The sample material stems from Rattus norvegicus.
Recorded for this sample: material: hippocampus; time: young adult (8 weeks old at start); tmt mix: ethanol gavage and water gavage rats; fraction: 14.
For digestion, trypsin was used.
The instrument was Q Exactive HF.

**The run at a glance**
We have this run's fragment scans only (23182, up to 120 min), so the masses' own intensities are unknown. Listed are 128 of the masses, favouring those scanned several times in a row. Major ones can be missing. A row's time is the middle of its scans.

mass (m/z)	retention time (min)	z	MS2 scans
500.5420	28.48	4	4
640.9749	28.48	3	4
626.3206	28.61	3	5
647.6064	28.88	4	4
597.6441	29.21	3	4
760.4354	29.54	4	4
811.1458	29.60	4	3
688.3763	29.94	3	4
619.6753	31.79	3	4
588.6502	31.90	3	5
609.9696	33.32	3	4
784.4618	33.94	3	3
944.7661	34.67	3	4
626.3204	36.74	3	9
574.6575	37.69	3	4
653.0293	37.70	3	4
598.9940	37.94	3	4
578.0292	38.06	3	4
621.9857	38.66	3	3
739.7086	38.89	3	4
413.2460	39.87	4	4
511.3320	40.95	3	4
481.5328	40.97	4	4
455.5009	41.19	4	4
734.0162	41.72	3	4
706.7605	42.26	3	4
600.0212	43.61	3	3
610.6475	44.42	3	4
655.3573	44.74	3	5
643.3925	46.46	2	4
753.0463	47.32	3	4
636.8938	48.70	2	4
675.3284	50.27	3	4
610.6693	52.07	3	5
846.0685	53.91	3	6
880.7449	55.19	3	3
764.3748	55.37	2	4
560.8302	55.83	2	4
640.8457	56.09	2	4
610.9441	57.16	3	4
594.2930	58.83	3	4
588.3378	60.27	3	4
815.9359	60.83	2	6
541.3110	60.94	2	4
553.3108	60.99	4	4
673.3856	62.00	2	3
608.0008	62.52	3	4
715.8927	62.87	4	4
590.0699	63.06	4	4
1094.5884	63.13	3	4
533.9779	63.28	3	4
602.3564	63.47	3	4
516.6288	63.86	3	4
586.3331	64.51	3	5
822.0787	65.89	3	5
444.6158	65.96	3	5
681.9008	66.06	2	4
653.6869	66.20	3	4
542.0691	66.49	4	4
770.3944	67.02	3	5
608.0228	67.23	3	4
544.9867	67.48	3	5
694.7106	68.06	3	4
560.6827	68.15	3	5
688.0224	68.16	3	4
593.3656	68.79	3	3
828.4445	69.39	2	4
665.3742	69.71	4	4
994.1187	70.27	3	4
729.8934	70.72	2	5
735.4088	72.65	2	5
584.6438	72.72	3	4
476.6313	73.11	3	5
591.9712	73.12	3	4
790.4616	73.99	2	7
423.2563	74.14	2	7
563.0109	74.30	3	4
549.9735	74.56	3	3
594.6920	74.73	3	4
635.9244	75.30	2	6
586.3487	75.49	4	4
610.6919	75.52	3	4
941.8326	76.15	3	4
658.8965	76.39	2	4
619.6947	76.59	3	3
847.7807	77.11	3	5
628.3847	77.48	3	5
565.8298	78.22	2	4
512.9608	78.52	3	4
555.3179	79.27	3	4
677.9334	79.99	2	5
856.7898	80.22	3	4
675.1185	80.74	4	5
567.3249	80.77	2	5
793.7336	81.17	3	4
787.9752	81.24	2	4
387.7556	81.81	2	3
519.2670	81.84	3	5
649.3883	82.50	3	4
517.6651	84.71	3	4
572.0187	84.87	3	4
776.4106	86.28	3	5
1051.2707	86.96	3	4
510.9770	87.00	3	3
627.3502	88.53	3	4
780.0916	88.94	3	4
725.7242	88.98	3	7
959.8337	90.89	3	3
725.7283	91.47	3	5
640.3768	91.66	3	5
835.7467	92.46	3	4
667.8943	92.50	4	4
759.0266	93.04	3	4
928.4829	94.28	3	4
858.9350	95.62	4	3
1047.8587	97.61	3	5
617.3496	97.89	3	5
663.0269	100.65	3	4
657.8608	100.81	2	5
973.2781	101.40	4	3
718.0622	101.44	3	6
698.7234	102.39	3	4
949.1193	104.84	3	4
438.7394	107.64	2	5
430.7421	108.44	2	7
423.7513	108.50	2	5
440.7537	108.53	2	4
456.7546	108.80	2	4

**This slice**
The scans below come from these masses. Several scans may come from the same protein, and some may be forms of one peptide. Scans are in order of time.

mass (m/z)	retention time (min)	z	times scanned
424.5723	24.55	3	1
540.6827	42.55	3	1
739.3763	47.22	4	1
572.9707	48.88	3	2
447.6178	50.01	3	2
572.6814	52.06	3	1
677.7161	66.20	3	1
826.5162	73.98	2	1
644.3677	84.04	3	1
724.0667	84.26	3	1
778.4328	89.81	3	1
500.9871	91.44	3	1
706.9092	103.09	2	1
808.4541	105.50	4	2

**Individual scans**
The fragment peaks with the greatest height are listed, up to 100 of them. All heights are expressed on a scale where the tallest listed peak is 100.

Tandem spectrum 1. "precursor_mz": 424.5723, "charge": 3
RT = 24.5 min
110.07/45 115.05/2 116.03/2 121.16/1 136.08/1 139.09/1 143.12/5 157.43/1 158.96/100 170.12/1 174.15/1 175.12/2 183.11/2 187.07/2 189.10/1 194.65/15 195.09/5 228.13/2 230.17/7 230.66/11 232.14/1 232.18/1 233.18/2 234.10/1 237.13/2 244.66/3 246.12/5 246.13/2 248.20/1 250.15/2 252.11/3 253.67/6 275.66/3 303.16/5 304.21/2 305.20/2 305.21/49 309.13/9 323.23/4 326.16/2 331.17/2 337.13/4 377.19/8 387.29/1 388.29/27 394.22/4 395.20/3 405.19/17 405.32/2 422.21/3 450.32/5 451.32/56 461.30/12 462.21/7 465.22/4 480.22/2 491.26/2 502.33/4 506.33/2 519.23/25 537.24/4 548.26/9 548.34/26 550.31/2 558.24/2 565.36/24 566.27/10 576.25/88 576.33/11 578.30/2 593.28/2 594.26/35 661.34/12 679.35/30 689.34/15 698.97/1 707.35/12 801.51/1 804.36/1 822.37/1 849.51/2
Interpretation: EGVHGGGLNK[TMTpro] [0.99]
Protein: Profilin-2 (Pfn2, Q9EPC6)
Ions assigned: H immonium at 110.07, internal GG at 115.05, b2 at 187.07, internal HG at 195.09, internal LN at 228.13, internal VH at 237.13, internal HGG at 252.11, whole tag at 305.21, internal HGGG at 309.13, b4-H2O at 405.19, y1 at 451.32, b5-H2O at 462.21, b5 at 480.22, b6-H2O at 519.23, b6 at 537.24, y2-NH3 at 548.34, y2 at 565.36, a7 at 566.27, b7-H2O at 576.25, b7 at 594.26, a8 at 679.35, b8-H2O at 689.34, b8 at 707.35, b9-NH3 at 804.36, y6 at 849.51

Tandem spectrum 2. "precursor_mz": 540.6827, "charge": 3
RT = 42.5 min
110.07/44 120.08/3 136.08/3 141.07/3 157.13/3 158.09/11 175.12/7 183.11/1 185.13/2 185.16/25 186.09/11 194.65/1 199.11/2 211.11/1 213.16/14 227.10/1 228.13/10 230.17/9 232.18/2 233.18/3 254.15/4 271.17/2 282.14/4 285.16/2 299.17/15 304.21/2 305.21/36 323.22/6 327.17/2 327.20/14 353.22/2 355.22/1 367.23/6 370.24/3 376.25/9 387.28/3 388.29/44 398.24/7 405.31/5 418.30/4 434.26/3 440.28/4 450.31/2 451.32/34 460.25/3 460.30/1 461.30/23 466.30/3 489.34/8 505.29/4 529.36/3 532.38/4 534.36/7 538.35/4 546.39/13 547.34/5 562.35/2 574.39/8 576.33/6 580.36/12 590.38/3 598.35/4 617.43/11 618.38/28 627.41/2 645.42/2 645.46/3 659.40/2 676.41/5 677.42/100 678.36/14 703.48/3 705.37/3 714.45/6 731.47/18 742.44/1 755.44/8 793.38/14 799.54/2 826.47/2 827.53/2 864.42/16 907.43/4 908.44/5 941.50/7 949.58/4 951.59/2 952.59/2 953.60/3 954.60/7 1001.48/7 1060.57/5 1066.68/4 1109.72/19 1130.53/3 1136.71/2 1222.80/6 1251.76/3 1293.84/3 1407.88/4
Interpretation: VLNALK[TMTpro]PEK[TMTpro] [0.99]
Protein: Monofunctional C1-tetrahydrofolate synthase, mitochondrial (Mthfd1l, B2GUZ3)
Ions assigned: a2 at 185.16, b2 at 213.16, internal LNA at 299.17, whole tag at 305.21, b3 at 327.20, a4 at 370.24, b4 at 398.24, y1 at 451.32, y2-H2O at 562.35, y2 at 580.36, internal ALK[TMTpro] at 617.43, y3-H2O at 659.40, y3 at 677.42, internal NALK[TMTpro] at 731.47, y4 at 1109.72, y5 at 1222.80, y6 at 1293.84, y7 at 1407.88

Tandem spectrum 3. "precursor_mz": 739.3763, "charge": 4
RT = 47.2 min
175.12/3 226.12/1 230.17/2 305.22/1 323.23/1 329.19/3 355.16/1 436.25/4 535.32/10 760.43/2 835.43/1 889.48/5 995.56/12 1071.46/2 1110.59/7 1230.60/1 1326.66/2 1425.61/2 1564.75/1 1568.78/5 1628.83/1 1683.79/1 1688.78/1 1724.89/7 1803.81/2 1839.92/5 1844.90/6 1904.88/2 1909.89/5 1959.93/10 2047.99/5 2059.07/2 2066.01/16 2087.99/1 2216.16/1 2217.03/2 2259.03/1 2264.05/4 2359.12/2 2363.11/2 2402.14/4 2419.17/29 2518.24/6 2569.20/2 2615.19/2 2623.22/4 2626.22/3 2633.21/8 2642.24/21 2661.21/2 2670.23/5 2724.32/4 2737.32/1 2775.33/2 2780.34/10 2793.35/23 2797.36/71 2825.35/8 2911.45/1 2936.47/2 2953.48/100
Interpretation: [TMTpro]-MVPQEPEDRLETDDQEMK[TMTpro]R [0.99]
Protein: Calcium/calmodulin-dependent protein kinase type IV (Camk4, P13234)
Ions assigned: y1 at 175.12, whole tag at 305.22, internal PQE at 355.16, b1 at 436.25, b2 at 535.32, b4 at 760.43, b5 at 889.48, y5 at 995.56, y6 at 1110.59, b8 at 1230.60, y8 at 1326.66, y10 at 1568.78, b11 at 1628.83, y11 at 1724.89, y12 at 1839.92, b13 at 1844.90, b14 at 1959.93, y14-H2O at 2047.99, y14 at 2066.01, b15 at 2087.99, b16 at 2217.03, y17-H2O at 2402.14

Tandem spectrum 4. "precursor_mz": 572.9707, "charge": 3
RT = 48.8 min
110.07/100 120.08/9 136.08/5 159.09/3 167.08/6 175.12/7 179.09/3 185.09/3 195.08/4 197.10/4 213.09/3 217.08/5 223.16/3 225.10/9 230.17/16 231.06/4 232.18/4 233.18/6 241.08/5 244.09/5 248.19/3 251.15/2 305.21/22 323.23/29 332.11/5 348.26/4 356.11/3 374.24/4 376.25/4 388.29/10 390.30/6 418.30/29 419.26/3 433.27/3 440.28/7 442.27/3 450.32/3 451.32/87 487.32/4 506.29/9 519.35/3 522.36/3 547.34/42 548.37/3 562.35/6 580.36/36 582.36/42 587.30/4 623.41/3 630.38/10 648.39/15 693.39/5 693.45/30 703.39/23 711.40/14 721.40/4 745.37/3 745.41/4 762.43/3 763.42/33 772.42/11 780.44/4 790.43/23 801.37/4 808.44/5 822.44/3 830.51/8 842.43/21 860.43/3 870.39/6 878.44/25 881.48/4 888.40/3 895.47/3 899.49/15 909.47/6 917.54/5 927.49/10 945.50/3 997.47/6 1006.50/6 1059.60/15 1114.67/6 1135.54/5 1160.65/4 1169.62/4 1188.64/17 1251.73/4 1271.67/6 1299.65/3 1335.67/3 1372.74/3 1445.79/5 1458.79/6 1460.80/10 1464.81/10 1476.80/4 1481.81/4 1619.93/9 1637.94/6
Interpretation: [TMTpro]-LETDDQEMK[TMTpro] [0.99]
Protein: Calcium/calmodulin-dependent protein kinase type IV (Camk4, P13234)
Ions assigned: whole tag at 305.21, internal TDD at 332.11, a1 at 390.30, b1 at 418.30, y1 at 451.32, a2 at 519.35, b2 at 547.34, y2 at 582.36, b3-H2O at 630.38, b3 at 648.39, y3-H2O at 693.39, y3 at 711.40, b4-H2O at 745.41, b4 at 763.42, y4-NH3 at 822.44, b5-H2O at 860.43, b5 at 878.44, b6 at 1006.50, b7 at 1135.54

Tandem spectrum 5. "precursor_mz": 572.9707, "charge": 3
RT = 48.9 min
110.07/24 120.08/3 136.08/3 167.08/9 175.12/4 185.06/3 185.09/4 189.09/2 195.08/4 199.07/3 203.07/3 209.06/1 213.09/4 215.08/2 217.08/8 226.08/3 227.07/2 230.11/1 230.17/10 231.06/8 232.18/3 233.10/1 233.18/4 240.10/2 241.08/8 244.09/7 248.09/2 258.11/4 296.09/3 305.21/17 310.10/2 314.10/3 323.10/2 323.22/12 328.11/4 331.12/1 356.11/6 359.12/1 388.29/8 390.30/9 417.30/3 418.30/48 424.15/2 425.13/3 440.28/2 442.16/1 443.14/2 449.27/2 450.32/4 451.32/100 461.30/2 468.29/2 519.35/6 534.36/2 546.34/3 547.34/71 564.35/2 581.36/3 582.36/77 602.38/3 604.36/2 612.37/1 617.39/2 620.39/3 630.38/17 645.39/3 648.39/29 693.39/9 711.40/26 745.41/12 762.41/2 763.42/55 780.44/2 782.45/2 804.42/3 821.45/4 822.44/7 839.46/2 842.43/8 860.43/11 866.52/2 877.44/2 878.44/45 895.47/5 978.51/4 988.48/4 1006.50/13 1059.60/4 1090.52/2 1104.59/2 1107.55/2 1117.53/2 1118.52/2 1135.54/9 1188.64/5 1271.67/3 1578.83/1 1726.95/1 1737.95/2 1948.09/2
Same precursor as scan 4 and at about the same time. Shared peaks include scan 4's b3, b4, b5, b6, b7, y1, y2 and y3.
Interpretation: [TMTpro]-LETDDQEMK[TMTpro] [0.99]
Protein: Calcium/calmodulin-dependent protein kinase type IV (Camk4, P13234)
Ions assigned: internal TD-CO at 189.09, internal TD-H2O at 199.07, internal DD-CO at 203.07, internal TD at 217.08, internal QE-CO at 230.11, internal DD at 231.06, internal QE-H2O at 240.10, internal DQ at 244.09, internal QE at 258.11, whole tag at 305.21, internal DDQ at 359.12, a1 at 390.30, b1 at 418.30, y1 at 451.32, a2 at 519.35, b2 at 547.34, y2-H2O at 564.35, y2 at 582.36, a3 at 620.39, b3-H2O at 630.38, b3 at 648.39, y3-H2O at 693.39, y3 at 711.40, b4-H2O at 745.41, b4 at 763.42, y4-H2O at 821.45, y4-NH3 at 822.44, y4 at 839.46, b5-H2O at 860.43, b5 at 878.44, a6 at 978.51, b6-H2O at 988.48, b6 at 1006.50, a7 at 1107.55, b7-H2O at 1117.53, b7-NH3 at 1118.52, b7 at 1135.54

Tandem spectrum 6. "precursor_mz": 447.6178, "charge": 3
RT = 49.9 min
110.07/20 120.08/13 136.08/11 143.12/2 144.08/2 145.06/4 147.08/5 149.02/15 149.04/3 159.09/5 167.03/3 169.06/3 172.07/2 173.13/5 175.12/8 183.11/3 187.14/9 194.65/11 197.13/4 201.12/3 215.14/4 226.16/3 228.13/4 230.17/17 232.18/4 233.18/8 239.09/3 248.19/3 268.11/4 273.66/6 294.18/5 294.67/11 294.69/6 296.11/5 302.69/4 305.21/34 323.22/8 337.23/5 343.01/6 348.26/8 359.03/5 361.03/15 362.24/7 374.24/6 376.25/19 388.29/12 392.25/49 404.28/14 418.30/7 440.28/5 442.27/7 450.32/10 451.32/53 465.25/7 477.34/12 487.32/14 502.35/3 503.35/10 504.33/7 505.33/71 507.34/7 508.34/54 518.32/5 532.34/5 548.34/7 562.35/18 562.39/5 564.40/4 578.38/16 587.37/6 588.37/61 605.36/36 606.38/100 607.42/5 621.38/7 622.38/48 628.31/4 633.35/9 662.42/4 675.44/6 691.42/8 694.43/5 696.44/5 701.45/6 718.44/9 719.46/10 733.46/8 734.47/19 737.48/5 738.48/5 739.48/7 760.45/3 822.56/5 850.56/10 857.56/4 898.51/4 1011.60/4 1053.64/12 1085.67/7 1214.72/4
Interpretation: [TMTpro]-SLTINGK[TMTpro] [0.99]
Protein: RCG56755, isoform CRA_c (rCG_56755, A6KJM8)
Ions assigned: internal NG-CO at 144.08, internal NG at 172.07, internal LT-CO at 187.14, internal LT-H2O at 197.13, internal LT at 215.14, y1++ at 226.16, internal IN at 228.13, whole tag at 305.21, b1 at 392.25, y1 at 451.32, a2 at 477.34, b2-H2O at 487.32, b2 at 505.33, y2 at 508.34, a3 at 578.38, b3-H2O at 588.37, y3-NH3 at 605.36, b3 at 606.38, y3 at 622.38, b4-H2O at 701.45, y4-NH3 at 718.44, b4 at 719.46

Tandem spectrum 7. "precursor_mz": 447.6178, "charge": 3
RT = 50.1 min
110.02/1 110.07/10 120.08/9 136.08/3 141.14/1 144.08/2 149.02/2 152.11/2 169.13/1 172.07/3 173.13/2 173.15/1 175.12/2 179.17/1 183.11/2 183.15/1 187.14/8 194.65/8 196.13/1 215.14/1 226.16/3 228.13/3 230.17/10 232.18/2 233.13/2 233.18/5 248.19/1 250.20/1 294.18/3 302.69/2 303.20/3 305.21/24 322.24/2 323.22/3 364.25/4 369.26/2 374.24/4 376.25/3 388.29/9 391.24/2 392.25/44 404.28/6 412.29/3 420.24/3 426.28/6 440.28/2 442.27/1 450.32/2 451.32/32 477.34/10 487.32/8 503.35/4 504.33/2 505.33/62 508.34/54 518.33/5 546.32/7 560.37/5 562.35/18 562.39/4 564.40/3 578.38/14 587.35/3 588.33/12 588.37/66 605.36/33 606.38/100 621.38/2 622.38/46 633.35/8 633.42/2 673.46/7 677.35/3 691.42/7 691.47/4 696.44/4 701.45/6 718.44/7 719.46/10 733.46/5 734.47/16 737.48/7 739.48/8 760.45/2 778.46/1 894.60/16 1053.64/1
Same precursor as scan 6 and at about the same time. Shared peaks include scan 6's b1, b2, b3, b4, y1, y1++, y2 and y3.
Interpretation: [TMTpro]-SLTINGK[TMTpro] [0.98]
Protein: RCG56755, isoform CRA_c (rCG_56755, A6KJM8)
Ions assigned: internal NG-CO at 144.08, internal NG at 172.07, internal LT-CO at 187.14, internal LT at 215.14, y1++ at 226.16, internal IN at 228.13, whole tag at 305.21, a1 at 364.25, b1 at 392.25, y1 at 451.32, a2 at 477.34, b2-H2O at 487.32, b2 at 505.33, y2 at 508.34, a3 at 578.38, b3-H2O at 588.37, y3-NH3 at 605.36, b3 at 606.38, y3 at 622.38, a4 at 691.47, b4-H2O at 701.45, y4-NH3 at 718.44, b4 at 719.46

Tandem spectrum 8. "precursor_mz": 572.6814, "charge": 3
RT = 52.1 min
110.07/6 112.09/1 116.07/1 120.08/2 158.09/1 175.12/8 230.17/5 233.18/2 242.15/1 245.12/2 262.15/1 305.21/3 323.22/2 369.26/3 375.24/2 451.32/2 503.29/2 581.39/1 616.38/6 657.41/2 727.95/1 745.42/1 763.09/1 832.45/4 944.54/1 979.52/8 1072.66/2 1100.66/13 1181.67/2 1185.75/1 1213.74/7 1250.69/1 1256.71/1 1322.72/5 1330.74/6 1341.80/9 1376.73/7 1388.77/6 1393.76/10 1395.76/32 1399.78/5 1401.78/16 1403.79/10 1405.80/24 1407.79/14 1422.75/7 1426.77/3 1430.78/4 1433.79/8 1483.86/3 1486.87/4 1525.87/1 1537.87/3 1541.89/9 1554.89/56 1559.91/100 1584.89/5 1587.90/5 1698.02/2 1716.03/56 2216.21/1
Interpretation: [TMTpro]-K[TMTpro]FSEIQLSR [0.99]
Protein: Monofunctional C1-tetrahydrofolate synthase, mitochondrial (Mthfd1l, B2GUZ3)
Ions assigned: R-NH3 immonium at 112.09, F immonium at 120.08, y1-NH3 at 158.09, y1 at 175.12, y2-NH3 at 245.12, y2 at 262.15, whole tag at 305.21, b1++ at 369.26, y3 at 375.24, y4 at 503.29, y5 at 616.38, b7++ at 727.95, y6 at 745.42, y7 at 832.45, y8 at 979.52, a4 at 1072.66, b4 at 1100.66, a5 at 1185.75, b5 at 1213.74, b6 at 1341.80, precursor at 1716.03

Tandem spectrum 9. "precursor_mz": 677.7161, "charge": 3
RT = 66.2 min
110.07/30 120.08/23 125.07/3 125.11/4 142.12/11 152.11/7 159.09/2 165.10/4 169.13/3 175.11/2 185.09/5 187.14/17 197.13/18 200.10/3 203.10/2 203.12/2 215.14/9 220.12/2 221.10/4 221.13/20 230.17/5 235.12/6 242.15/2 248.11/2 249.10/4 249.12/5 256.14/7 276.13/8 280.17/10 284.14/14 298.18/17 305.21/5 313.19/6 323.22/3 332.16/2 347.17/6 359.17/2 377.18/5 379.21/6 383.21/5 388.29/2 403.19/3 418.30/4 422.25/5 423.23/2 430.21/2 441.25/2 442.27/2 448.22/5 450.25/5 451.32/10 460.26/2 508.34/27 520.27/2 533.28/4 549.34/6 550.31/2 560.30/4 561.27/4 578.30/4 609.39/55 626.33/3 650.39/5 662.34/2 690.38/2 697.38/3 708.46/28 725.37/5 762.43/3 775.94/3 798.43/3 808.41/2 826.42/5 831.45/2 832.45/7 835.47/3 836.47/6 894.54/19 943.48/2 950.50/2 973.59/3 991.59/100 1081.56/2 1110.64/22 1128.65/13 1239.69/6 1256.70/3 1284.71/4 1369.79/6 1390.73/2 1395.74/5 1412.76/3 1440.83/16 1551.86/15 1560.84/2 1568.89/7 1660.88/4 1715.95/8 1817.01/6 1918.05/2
Interpretation: LTTFQALQHPWVTGK[TMTpro] [0.99]
Protein: Calcium/calmodulin-dependent protein kinase type IV (Camk4, P13234)
Ions assigned: H immonium at 110.07, F immonium at 120.08, W immonium at 159.09, internal TT-CO at 175.11, internal TT-H2O at 185.09, a2 at 187.14, b2-H2O at 197.13, internal QA at 200.10, internal TT at 203.10, b2 at 215.14, internal TF-CO at 221.13, internal HP at 235.12, internal LQ at 242.15, internal TF at 249.12, internal PW-CO at 256.14, internal FQ at 276.13, internal PW at 284.14, b3-H2O at 298.18, whole tag at 305.21, internal QAL at 313.19, internal FQA at 347.17, internal TFQ-H2O at 359.17, internal TFQ at 377.18, internal LQH at 379.21, internal PWV at 383.21, internal QALQ at 441.25, internal TFQA at 448.22, internal ALQH at 450.25, y1 at 451.32, internal FQAL at 460.26, y2 at 508.34, internal HPWV at 520.27, b10-H2O++ at 560.30, y3 at 609.39, b6 at 662.34, y4 at 708.46, y11-H2O++ at 775.94, y5 at 894.54, y6-H2O at 973.59, y6 at 991.59, y7-H2O at 1110.64, y7 at 1128.65, y8-NH3 at 1239.69, y8 at 1256.70, y9 at 1369.79, y10 at 1440.83, y11-NH3 at 1551.86, y11 at 1568.89, y12 at 1715.95, y13 at 1817.01, y14 at 1918.05

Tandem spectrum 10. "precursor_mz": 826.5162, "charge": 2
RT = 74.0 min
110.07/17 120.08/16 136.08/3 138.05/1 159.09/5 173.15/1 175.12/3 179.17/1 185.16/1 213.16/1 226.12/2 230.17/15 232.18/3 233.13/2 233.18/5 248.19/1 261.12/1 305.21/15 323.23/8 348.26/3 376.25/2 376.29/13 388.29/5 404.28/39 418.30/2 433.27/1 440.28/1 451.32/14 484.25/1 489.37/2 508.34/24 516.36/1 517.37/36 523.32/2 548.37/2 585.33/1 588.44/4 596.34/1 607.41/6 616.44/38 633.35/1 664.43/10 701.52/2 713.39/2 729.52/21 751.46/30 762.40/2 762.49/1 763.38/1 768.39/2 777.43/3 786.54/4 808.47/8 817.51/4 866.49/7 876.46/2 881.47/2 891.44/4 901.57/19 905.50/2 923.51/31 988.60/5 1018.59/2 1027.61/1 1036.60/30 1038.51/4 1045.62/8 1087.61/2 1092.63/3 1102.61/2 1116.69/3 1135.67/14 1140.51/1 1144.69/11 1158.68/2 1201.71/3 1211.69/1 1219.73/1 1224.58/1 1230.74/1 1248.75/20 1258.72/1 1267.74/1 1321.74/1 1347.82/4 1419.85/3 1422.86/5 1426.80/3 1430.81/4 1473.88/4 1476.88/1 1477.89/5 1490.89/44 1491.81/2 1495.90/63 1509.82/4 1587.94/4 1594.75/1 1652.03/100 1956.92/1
Interpretation: [TMTpro]-VLVLGDSGVGK[TMTpro] [0.99]
Protein: Rab-like protein 3 (Rabl3, A0A8I5ZPU0)
Ions assigned: internal LV-CO at 185.16, internal LV at 213.16, whole tag at 305.21, a1 at 376.29, b1 at 404.28, y1 at 451.32, a2 at 489.37, y2 at 508.34, b2 at 517.37, a3 at 588.44, y3 at 607.41, b3 at 616.44, y4 at 664.43, a4 at 701.52, b4 at 729.52, y5 at 751.46, b5 at 786.54, precursor-H2O++ at 817.51, y6 at 866.49, b6 at 901.57, y7-H2O at 905.50, y7 at 923.51, b7 at 988.60, y8-H2O at 1018.59, b8-H2O at 1027.61, y8 at 1036.60, b8 at 1045.62, a9 at 1116.69, y9 at 1135.67, b9 at 1144.69, b10 at 1201.71, y10-H2O at 1230.74, y10 at 1248.75, precursor at 1652.03

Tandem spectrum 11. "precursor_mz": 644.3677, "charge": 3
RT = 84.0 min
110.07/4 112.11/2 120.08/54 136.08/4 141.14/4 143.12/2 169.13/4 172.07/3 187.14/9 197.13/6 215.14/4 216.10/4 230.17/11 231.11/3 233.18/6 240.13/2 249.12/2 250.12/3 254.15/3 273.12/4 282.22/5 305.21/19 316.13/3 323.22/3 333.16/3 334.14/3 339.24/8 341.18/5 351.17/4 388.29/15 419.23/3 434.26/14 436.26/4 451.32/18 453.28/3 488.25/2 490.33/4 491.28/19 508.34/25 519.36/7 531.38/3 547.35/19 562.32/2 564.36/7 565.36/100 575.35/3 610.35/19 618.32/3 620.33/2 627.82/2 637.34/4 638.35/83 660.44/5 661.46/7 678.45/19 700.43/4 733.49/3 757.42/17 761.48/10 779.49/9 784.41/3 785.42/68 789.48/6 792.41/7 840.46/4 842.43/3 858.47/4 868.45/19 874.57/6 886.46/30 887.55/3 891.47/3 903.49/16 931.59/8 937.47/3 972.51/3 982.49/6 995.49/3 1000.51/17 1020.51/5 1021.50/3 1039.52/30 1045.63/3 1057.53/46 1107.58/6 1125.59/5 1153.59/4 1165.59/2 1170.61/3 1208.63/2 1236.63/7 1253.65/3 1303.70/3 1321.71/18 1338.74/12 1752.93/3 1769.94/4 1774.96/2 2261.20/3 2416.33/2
Interpretation: [TMTpro]-EGFFTNGLT[Dehydrated]LGGK[TMTpro] [0.90]
Protein: Profilin-2 (Pfn2, Q9EPC6)
Ions assigned: F immonium at 120.08, internal LT[Dehydrated]-CO at 169.13, internal NG at 172.07, internal LT[Dehydrated] at 197.13, internal TN at 216.10, internal FT-H2O at 231.11, internal FT at 249.12, internal GLT[Dehydrated] at 254.15, internal TNG at 273.12, whole tag at 305.21, b1 at 434.26, y1 at 451.32, y2-H2O at 490.33, b2 at 491.28, y2 at 508.34, y3-H2O at 547.35, y3 at 565.36, a3 at 610.35, b3-H2O at 620.33, b3 at 638.35, y4-H2O at 660.44, y4 at 678.45, a4 at 757.42, y5 at 761.48, b4 at 785.42, a5 at 858.47, b5-H2O at 868.45, y6 at 874.57, b5 at 886.46, y7 at 931.59, a6 at 972.51, b6-H2O at 982.49, b6 at 1000.51, b7-H2O at 1039.52, y8 at 1045.63, b7 at 1057.53, b8-NH3 at 1153.59, b8 at 1170.61, b9-NH3 at 1236.63, b9 at 1253.65

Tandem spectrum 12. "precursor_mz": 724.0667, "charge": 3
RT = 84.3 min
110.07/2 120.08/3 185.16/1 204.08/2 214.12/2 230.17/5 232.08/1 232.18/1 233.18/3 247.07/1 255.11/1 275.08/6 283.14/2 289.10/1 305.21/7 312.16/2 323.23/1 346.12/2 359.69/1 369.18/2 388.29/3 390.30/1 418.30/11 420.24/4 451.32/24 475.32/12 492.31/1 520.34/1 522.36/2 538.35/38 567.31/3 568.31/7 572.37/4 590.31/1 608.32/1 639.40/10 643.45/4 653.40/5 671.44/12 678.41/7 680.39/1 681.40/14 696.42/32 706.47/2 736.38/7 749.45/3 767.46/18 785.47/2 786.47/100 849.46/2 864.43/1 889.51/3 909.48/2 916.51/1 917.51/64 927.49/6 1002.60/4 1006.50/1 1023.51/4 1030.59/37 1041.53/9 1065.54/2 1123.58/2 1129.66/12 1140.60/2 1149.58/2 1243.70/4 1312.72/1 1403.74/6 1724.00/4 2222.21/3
Interpretation: [TMTpro]-LGPVDMLVNC[Carbamidomethyl]AGTSK[TMTpro] [0.99]
Protein: 3-dehydrosphinganine reductase (Kdsr, A0A8I6AMK1)
Ions assigned: internal C[Carbamidomethyl]A-CO at 204.08, internal VN at 214.12, internal C[Carbamidomethyl]A at 232.08, internal DM at 247.07, internal NC[Carbamidomethyl] at 275.08, internal C[Carbamidomethyl]AG at 289.10, whole tag at 305.21, internal PVD at 312.16, internal NC[Carbamidomethyl]A at 346.12, internal GPVD at 369.18, a1 at 390.30, b1 at 418.30, y1 at 451.32, b2 at 475.32, y2-H2O at 520.34, y2 at 538.35, b3 at 572.37, y3 at 639.40, a4 at 643.45, b4 at 671.44, y4-H2O at 678.41, y4 at 696.42, y5-H2O at 749.45, y5 at 767.46, b5 at 786.47, a6 at 889.51, y6-H2O at 909.48, b6 at 917.51, y6 at 927.49, a7 at 1002.60, y7-H2O at 1023.51, b7 at 1030.59, y7 at 1041.53, y8-NH3 at 1123.58, b8 at 1129.66, y8 at 1140.60, b9 at 1243.70, b10 at 1403.74

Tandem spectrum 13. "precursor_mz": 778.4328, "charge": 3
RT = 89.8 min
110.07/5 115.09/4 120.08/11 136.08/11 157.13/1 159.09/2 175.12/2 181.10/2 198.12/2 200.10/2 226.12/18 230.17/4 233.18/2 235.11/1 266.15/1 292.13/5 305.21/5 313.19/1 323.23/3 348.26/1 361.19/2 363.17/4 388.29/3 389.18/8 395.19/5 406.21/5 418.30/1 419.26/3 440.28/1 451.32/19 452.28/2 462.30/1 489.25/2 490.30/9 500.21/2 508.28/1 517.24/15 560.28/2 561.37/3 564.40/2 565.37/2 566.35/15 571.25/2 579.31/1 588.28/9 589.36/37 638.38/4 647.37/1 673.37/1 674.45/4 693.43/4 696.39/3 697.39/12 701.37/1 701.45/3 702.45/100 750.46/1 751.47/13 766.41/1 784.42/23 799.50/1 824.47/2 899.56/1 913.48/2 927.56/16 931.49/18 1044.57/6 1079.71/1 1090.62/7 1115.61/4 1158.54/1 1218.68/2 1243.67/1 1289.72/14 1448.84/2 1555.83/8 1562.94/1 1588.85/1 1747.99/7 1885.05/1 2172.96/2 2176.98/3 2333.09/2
Interpretation: [TMTpro]-NAVIPQYQALFSMDK[TMTpro] [0.99]
Protein: ATP-dependent clpX-like chaperone, mitochondrial (Clpx, Q5U2U0)
Ions assigned: F immonium at 120.08, Y immonium at 136.08, internal PQ-CO at 198.12, internal QA at 200.10, internal PQ at 226.12, internal FS at 235.11, internal QY at 292.13, whole tag at 305.21, internal QAL at 313.19, internal YQA at 363.17, internal PQY at 389.18, b1 at 419.26, y1 at 451.32, a2 at 462.30, b2 at 490.30, internal PQYQ at 517.24, a3 at 561.37, y2 at 566.35, internal PQYQA at 588.28, b3 at 589.36, a4 at 674.45, y3 at 697.39, internal PQYQAL at 701.37, b4 at 702.45, y4-H2O at 766.41, y4 at 784.42, b5 at 799.50, a6 at 899.56, y5-H2O at 913.48, b6 at 927.56, y5 at 931.49, y6 at 1044.57, b7 at 1090.62, y7 at 1115.61, b8 at 1218.68, y8 at 1243.67, b9 at 1289.72

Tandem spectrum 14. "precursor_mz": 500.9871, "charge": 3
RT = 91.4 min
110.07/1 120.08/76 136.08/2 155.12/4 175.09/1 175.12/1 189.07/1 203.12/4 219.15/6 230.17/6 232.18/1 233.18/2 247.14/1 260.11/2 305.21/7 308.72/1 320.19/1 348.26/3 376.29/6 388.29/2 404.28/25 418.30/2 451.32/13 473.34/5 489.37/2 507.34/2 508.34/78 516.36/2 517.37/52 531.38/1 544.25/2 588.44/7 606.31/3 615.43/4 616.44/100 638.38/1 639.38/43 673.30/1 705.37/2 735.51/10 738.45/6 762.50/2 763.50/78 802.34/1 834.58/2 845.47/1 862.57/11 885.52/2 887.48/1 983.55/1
Interpretation: [TMTpro]-VLVFVMGK[TMTpro] [0.99]
Protein: Profilin-2 (Pfn2, Q9EPC6)
Ions assigned: F immonium at 120.08, internal MG at 189.07, internal VF-CO at 219.15, internal VF at 247.14, whole tag at 305.21, y3++ at 320.19, a1 at 376.29, b1 at 404.28, y1 at 451.32, a2 at 489.37, y2 at 508.34, b2 at 517.37, a3 at 588.44, b3 at 616.44, y3 at 639.38, a4 at 735.51, y4 at 738.45, b4 at 763.50, a5 at 834.58, b5 at 862.57, y5 at 885.52

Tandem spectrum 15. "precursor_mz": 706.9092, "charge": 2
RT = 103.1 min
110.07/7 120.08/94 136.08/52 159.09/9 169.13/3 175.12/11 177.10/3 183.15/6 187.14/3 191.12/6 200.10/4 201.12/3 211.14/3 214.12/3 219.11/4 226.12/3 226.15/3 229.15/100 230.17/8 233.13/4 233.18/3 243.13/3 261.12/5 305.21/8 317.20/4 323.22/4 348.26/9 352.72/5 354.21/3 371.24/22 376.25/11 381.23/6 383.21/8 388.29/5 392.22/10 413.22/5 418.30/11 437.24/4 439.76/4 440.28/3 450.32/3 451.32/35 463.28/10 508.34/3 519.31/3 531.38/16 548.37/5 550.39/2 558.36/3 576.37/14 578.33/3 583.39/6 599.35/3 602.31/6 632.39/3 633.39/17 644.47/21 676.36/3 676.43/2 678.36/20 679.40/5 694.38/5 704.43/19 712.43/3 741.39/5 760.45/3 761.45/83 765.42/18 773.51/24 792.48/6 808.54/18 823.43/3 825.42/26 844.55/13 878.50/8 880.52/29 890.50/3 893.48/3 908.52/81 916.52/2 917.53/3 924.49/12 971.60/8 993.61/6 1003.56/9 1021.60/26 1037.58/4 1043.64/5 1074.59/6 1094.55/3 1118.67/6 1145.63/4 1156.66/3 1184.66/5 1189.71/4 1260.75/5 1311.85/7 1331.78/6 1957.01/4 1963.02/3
Interpretation: [TMTpro]-ASIGAGFIYPL [0.99]
Protein: Monofunctional C1-tetrahydrofolate synthase, mitochondrial (Mthfd1l, B2GUZ3)
Ions assigned: F immonium at 120.08, Y immonium at 136.08, internal SI at 201.12, y2-H2O at 211.14, y2 at 229.15, internal YP-CO at 233.13, internal YP at 261.12, whole tag at 305.21, a1 at 348.26, b1 at 376.25, y3 at 392.22, b2 at 463.28, a3 at 548.37, b3-H2O at 558.36, b3 at 576.37, b4 at 633.39, a5 at 676.43, b5 at 704.43, b6 at 761.45, a7 at 880.52, b7-H2O at 890.50, b7 at 908.52, a8 at 993.61, b8 at 1021.60, a9 at 1156.66, b9 at 1184.66

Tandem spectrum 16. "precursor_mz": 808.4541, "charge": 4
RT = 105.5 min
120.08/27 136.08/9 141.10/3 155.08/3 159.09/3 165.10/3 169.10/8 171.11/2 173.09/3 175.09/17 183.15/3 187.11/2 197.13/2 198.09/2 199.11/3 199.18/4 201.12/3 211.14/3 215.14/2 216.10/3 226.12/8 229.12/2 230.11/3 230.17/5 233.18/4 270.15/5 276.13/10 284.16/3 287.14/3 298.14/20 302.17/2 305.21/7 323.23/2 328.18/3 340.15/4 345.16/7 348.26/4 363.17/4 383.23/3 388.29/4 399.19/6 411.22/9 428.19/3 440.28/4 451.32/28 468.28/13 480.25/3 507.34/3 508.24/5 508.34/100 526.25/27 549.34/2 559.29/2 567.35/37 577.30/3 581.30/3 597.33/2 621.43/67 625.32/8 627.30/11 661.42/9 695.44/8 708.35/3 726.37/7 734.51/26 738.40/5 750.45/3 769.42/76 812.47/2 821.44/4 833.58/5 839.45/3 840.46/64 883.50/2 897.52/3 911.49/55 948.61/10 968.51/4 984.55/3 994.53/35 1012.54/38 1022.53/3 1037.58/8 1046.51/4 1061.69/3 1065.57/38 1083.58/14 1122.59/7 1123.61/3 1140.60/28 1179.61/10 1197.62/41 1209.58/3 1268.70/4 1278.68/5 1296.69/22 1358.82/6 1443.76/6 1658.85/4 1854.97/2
Interpretation: [TMTpro]-YVW[Oxidation]AATAGGVFQSITPAEIDVIIGK[TMTpro] [0.90]
Protein: Profilin-2 (Pfn2, Q9EPC6)
Ions assigned: F immonium at 120.08, Y immonium at 136.08, internal PA-CO at 141.10, internal AT-H2O at 155.08, W immonium at 159.09, internal PA at 169.10, internal IG at 171.11, internal AT at 173.09, internal IT-H2O at 197.13, internal QS-H2O at 198.09, internal TP at 199.11, internal SI at 201.12, internal IT at 215.14, internal QS at 216.10, internal ID at 229.12, internal TAG at 230.11, internal TPA at 270.15, internal FQ at 276.13, internal TAGG at 287.14, internal PAE at 298.14, internal SIT at 302.17, whole tag at 305.21, internal W[Oxidation]AA at 345.16, internal FQS at 363.17, internal ITPA at 383.23, internal TPAE at 399.19, internal PAEI at 411.22, a1 at 440.28, y1 at 451.32, b1 at 468.28, y2 at 508.34, internal PAEID at 526.25, b2-H2O at 549.34, b2 at 567.35, y3 at 621.43, internal PAEIDV at 625.32, y4 at 734.51, b3 at 769.42, a4 at 812.47, y5 at 833.58, b4 at 840.46, a5 at 883.50, b5 at 911.49, y6 at 948.61, a6 at 984.55, b6-H2O at 994.53, b6 at 1012.54, y7 at 1061.69, b7-H2O at 1065.57, b7 at 1083.58, b8-H2O at 1122.59, b8 at 1140.60, b9-H2O at 1179.61, b9 at 1197.62, a10 at 1268.70, b10-H2O at 1278.68, b10 at 1296.69, y10 at 1358.82, b11 at 1443.76, b13 at 1658.85, b15-H2O at 1854.97

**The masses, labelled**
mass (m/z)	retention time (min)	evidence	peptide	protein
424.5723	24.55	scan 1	EGVHGGGLNK[TMTpro]	Pfn2
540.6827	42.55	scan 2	VLNALK[TMTpro]PEK[TMTpro]	Mthfd1l
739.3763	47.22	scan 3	[TMTpro]-MVPQEPEDRLETDDQEMK[TMTpro]R	Camk4
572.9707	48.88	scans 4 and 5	[TMTpro]-LETDDQEMK[TMTpro]	Camk4
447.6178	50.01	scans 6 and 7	[TMTpro]-SLTINGK[TMTpro]	RCG56755, isoform CRA_c (A6KJM8)
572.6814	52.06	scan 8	[TMTpro]-K[TMTpro]FSEIQLSR	Mthfd1l
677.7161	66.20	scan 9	LTTFQALQHPWVTGK[TMTpro]	Camk4
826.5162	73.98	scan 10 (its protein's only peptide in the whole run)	[TMTpro]-VLVLGDSGVGK[TMTpro]	Rabl3 (rests on one peptide)
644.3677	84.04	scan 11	[TMTpro]-EGFFTNGLT[Dehydrated]LGGK[TMTpro]	Pfn2
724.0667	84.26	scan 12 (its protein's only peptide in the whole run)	[TMTpro]-LGPVDMLVNC[Carbamidomethyl]AGTSK[TMTpro]	Kdsr (rests on one peptide)
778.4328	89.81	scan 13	[TMTpro]-NAVIPQYQALFSMDK[TMTpro]	Clpx
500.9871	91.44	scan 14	[TMTpro]-VLVFVMGK[TMTpro]	Pfn2
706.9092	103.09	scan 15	[TMTpro]-ASIGAGFIYPL	Mthfd1l
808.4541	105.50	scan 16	[TMTpro]-YVW[Oxidation]AATAGGVFQSITPAEIDVIIGK[TMTpro]	Pfn2

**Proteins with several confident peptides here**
- Scans 1, 11, 14 and 16: 4 peptides of Profilin-2 (Pfn2, Q9EPC6). These scans cover residues 30-54, 57-69 and 109-126 of its 140 residues.
- Scans 2, 8 and 15: 3 peptides of Monofunctional C1-tetrahydrofolate synthase, mitochondrial (Mthfd1l, B2GUZ3). These scans cover residues 168-176, 530-538 and 935-945 of its 977 residues.
- Scans 3, 4, 5 and 9: 3 peptides of Calcium/calmodulin-dependent protein kinase type IV (Camk4, P13234). These scans cover residues 285-299 and 417-435 of its 474 residues.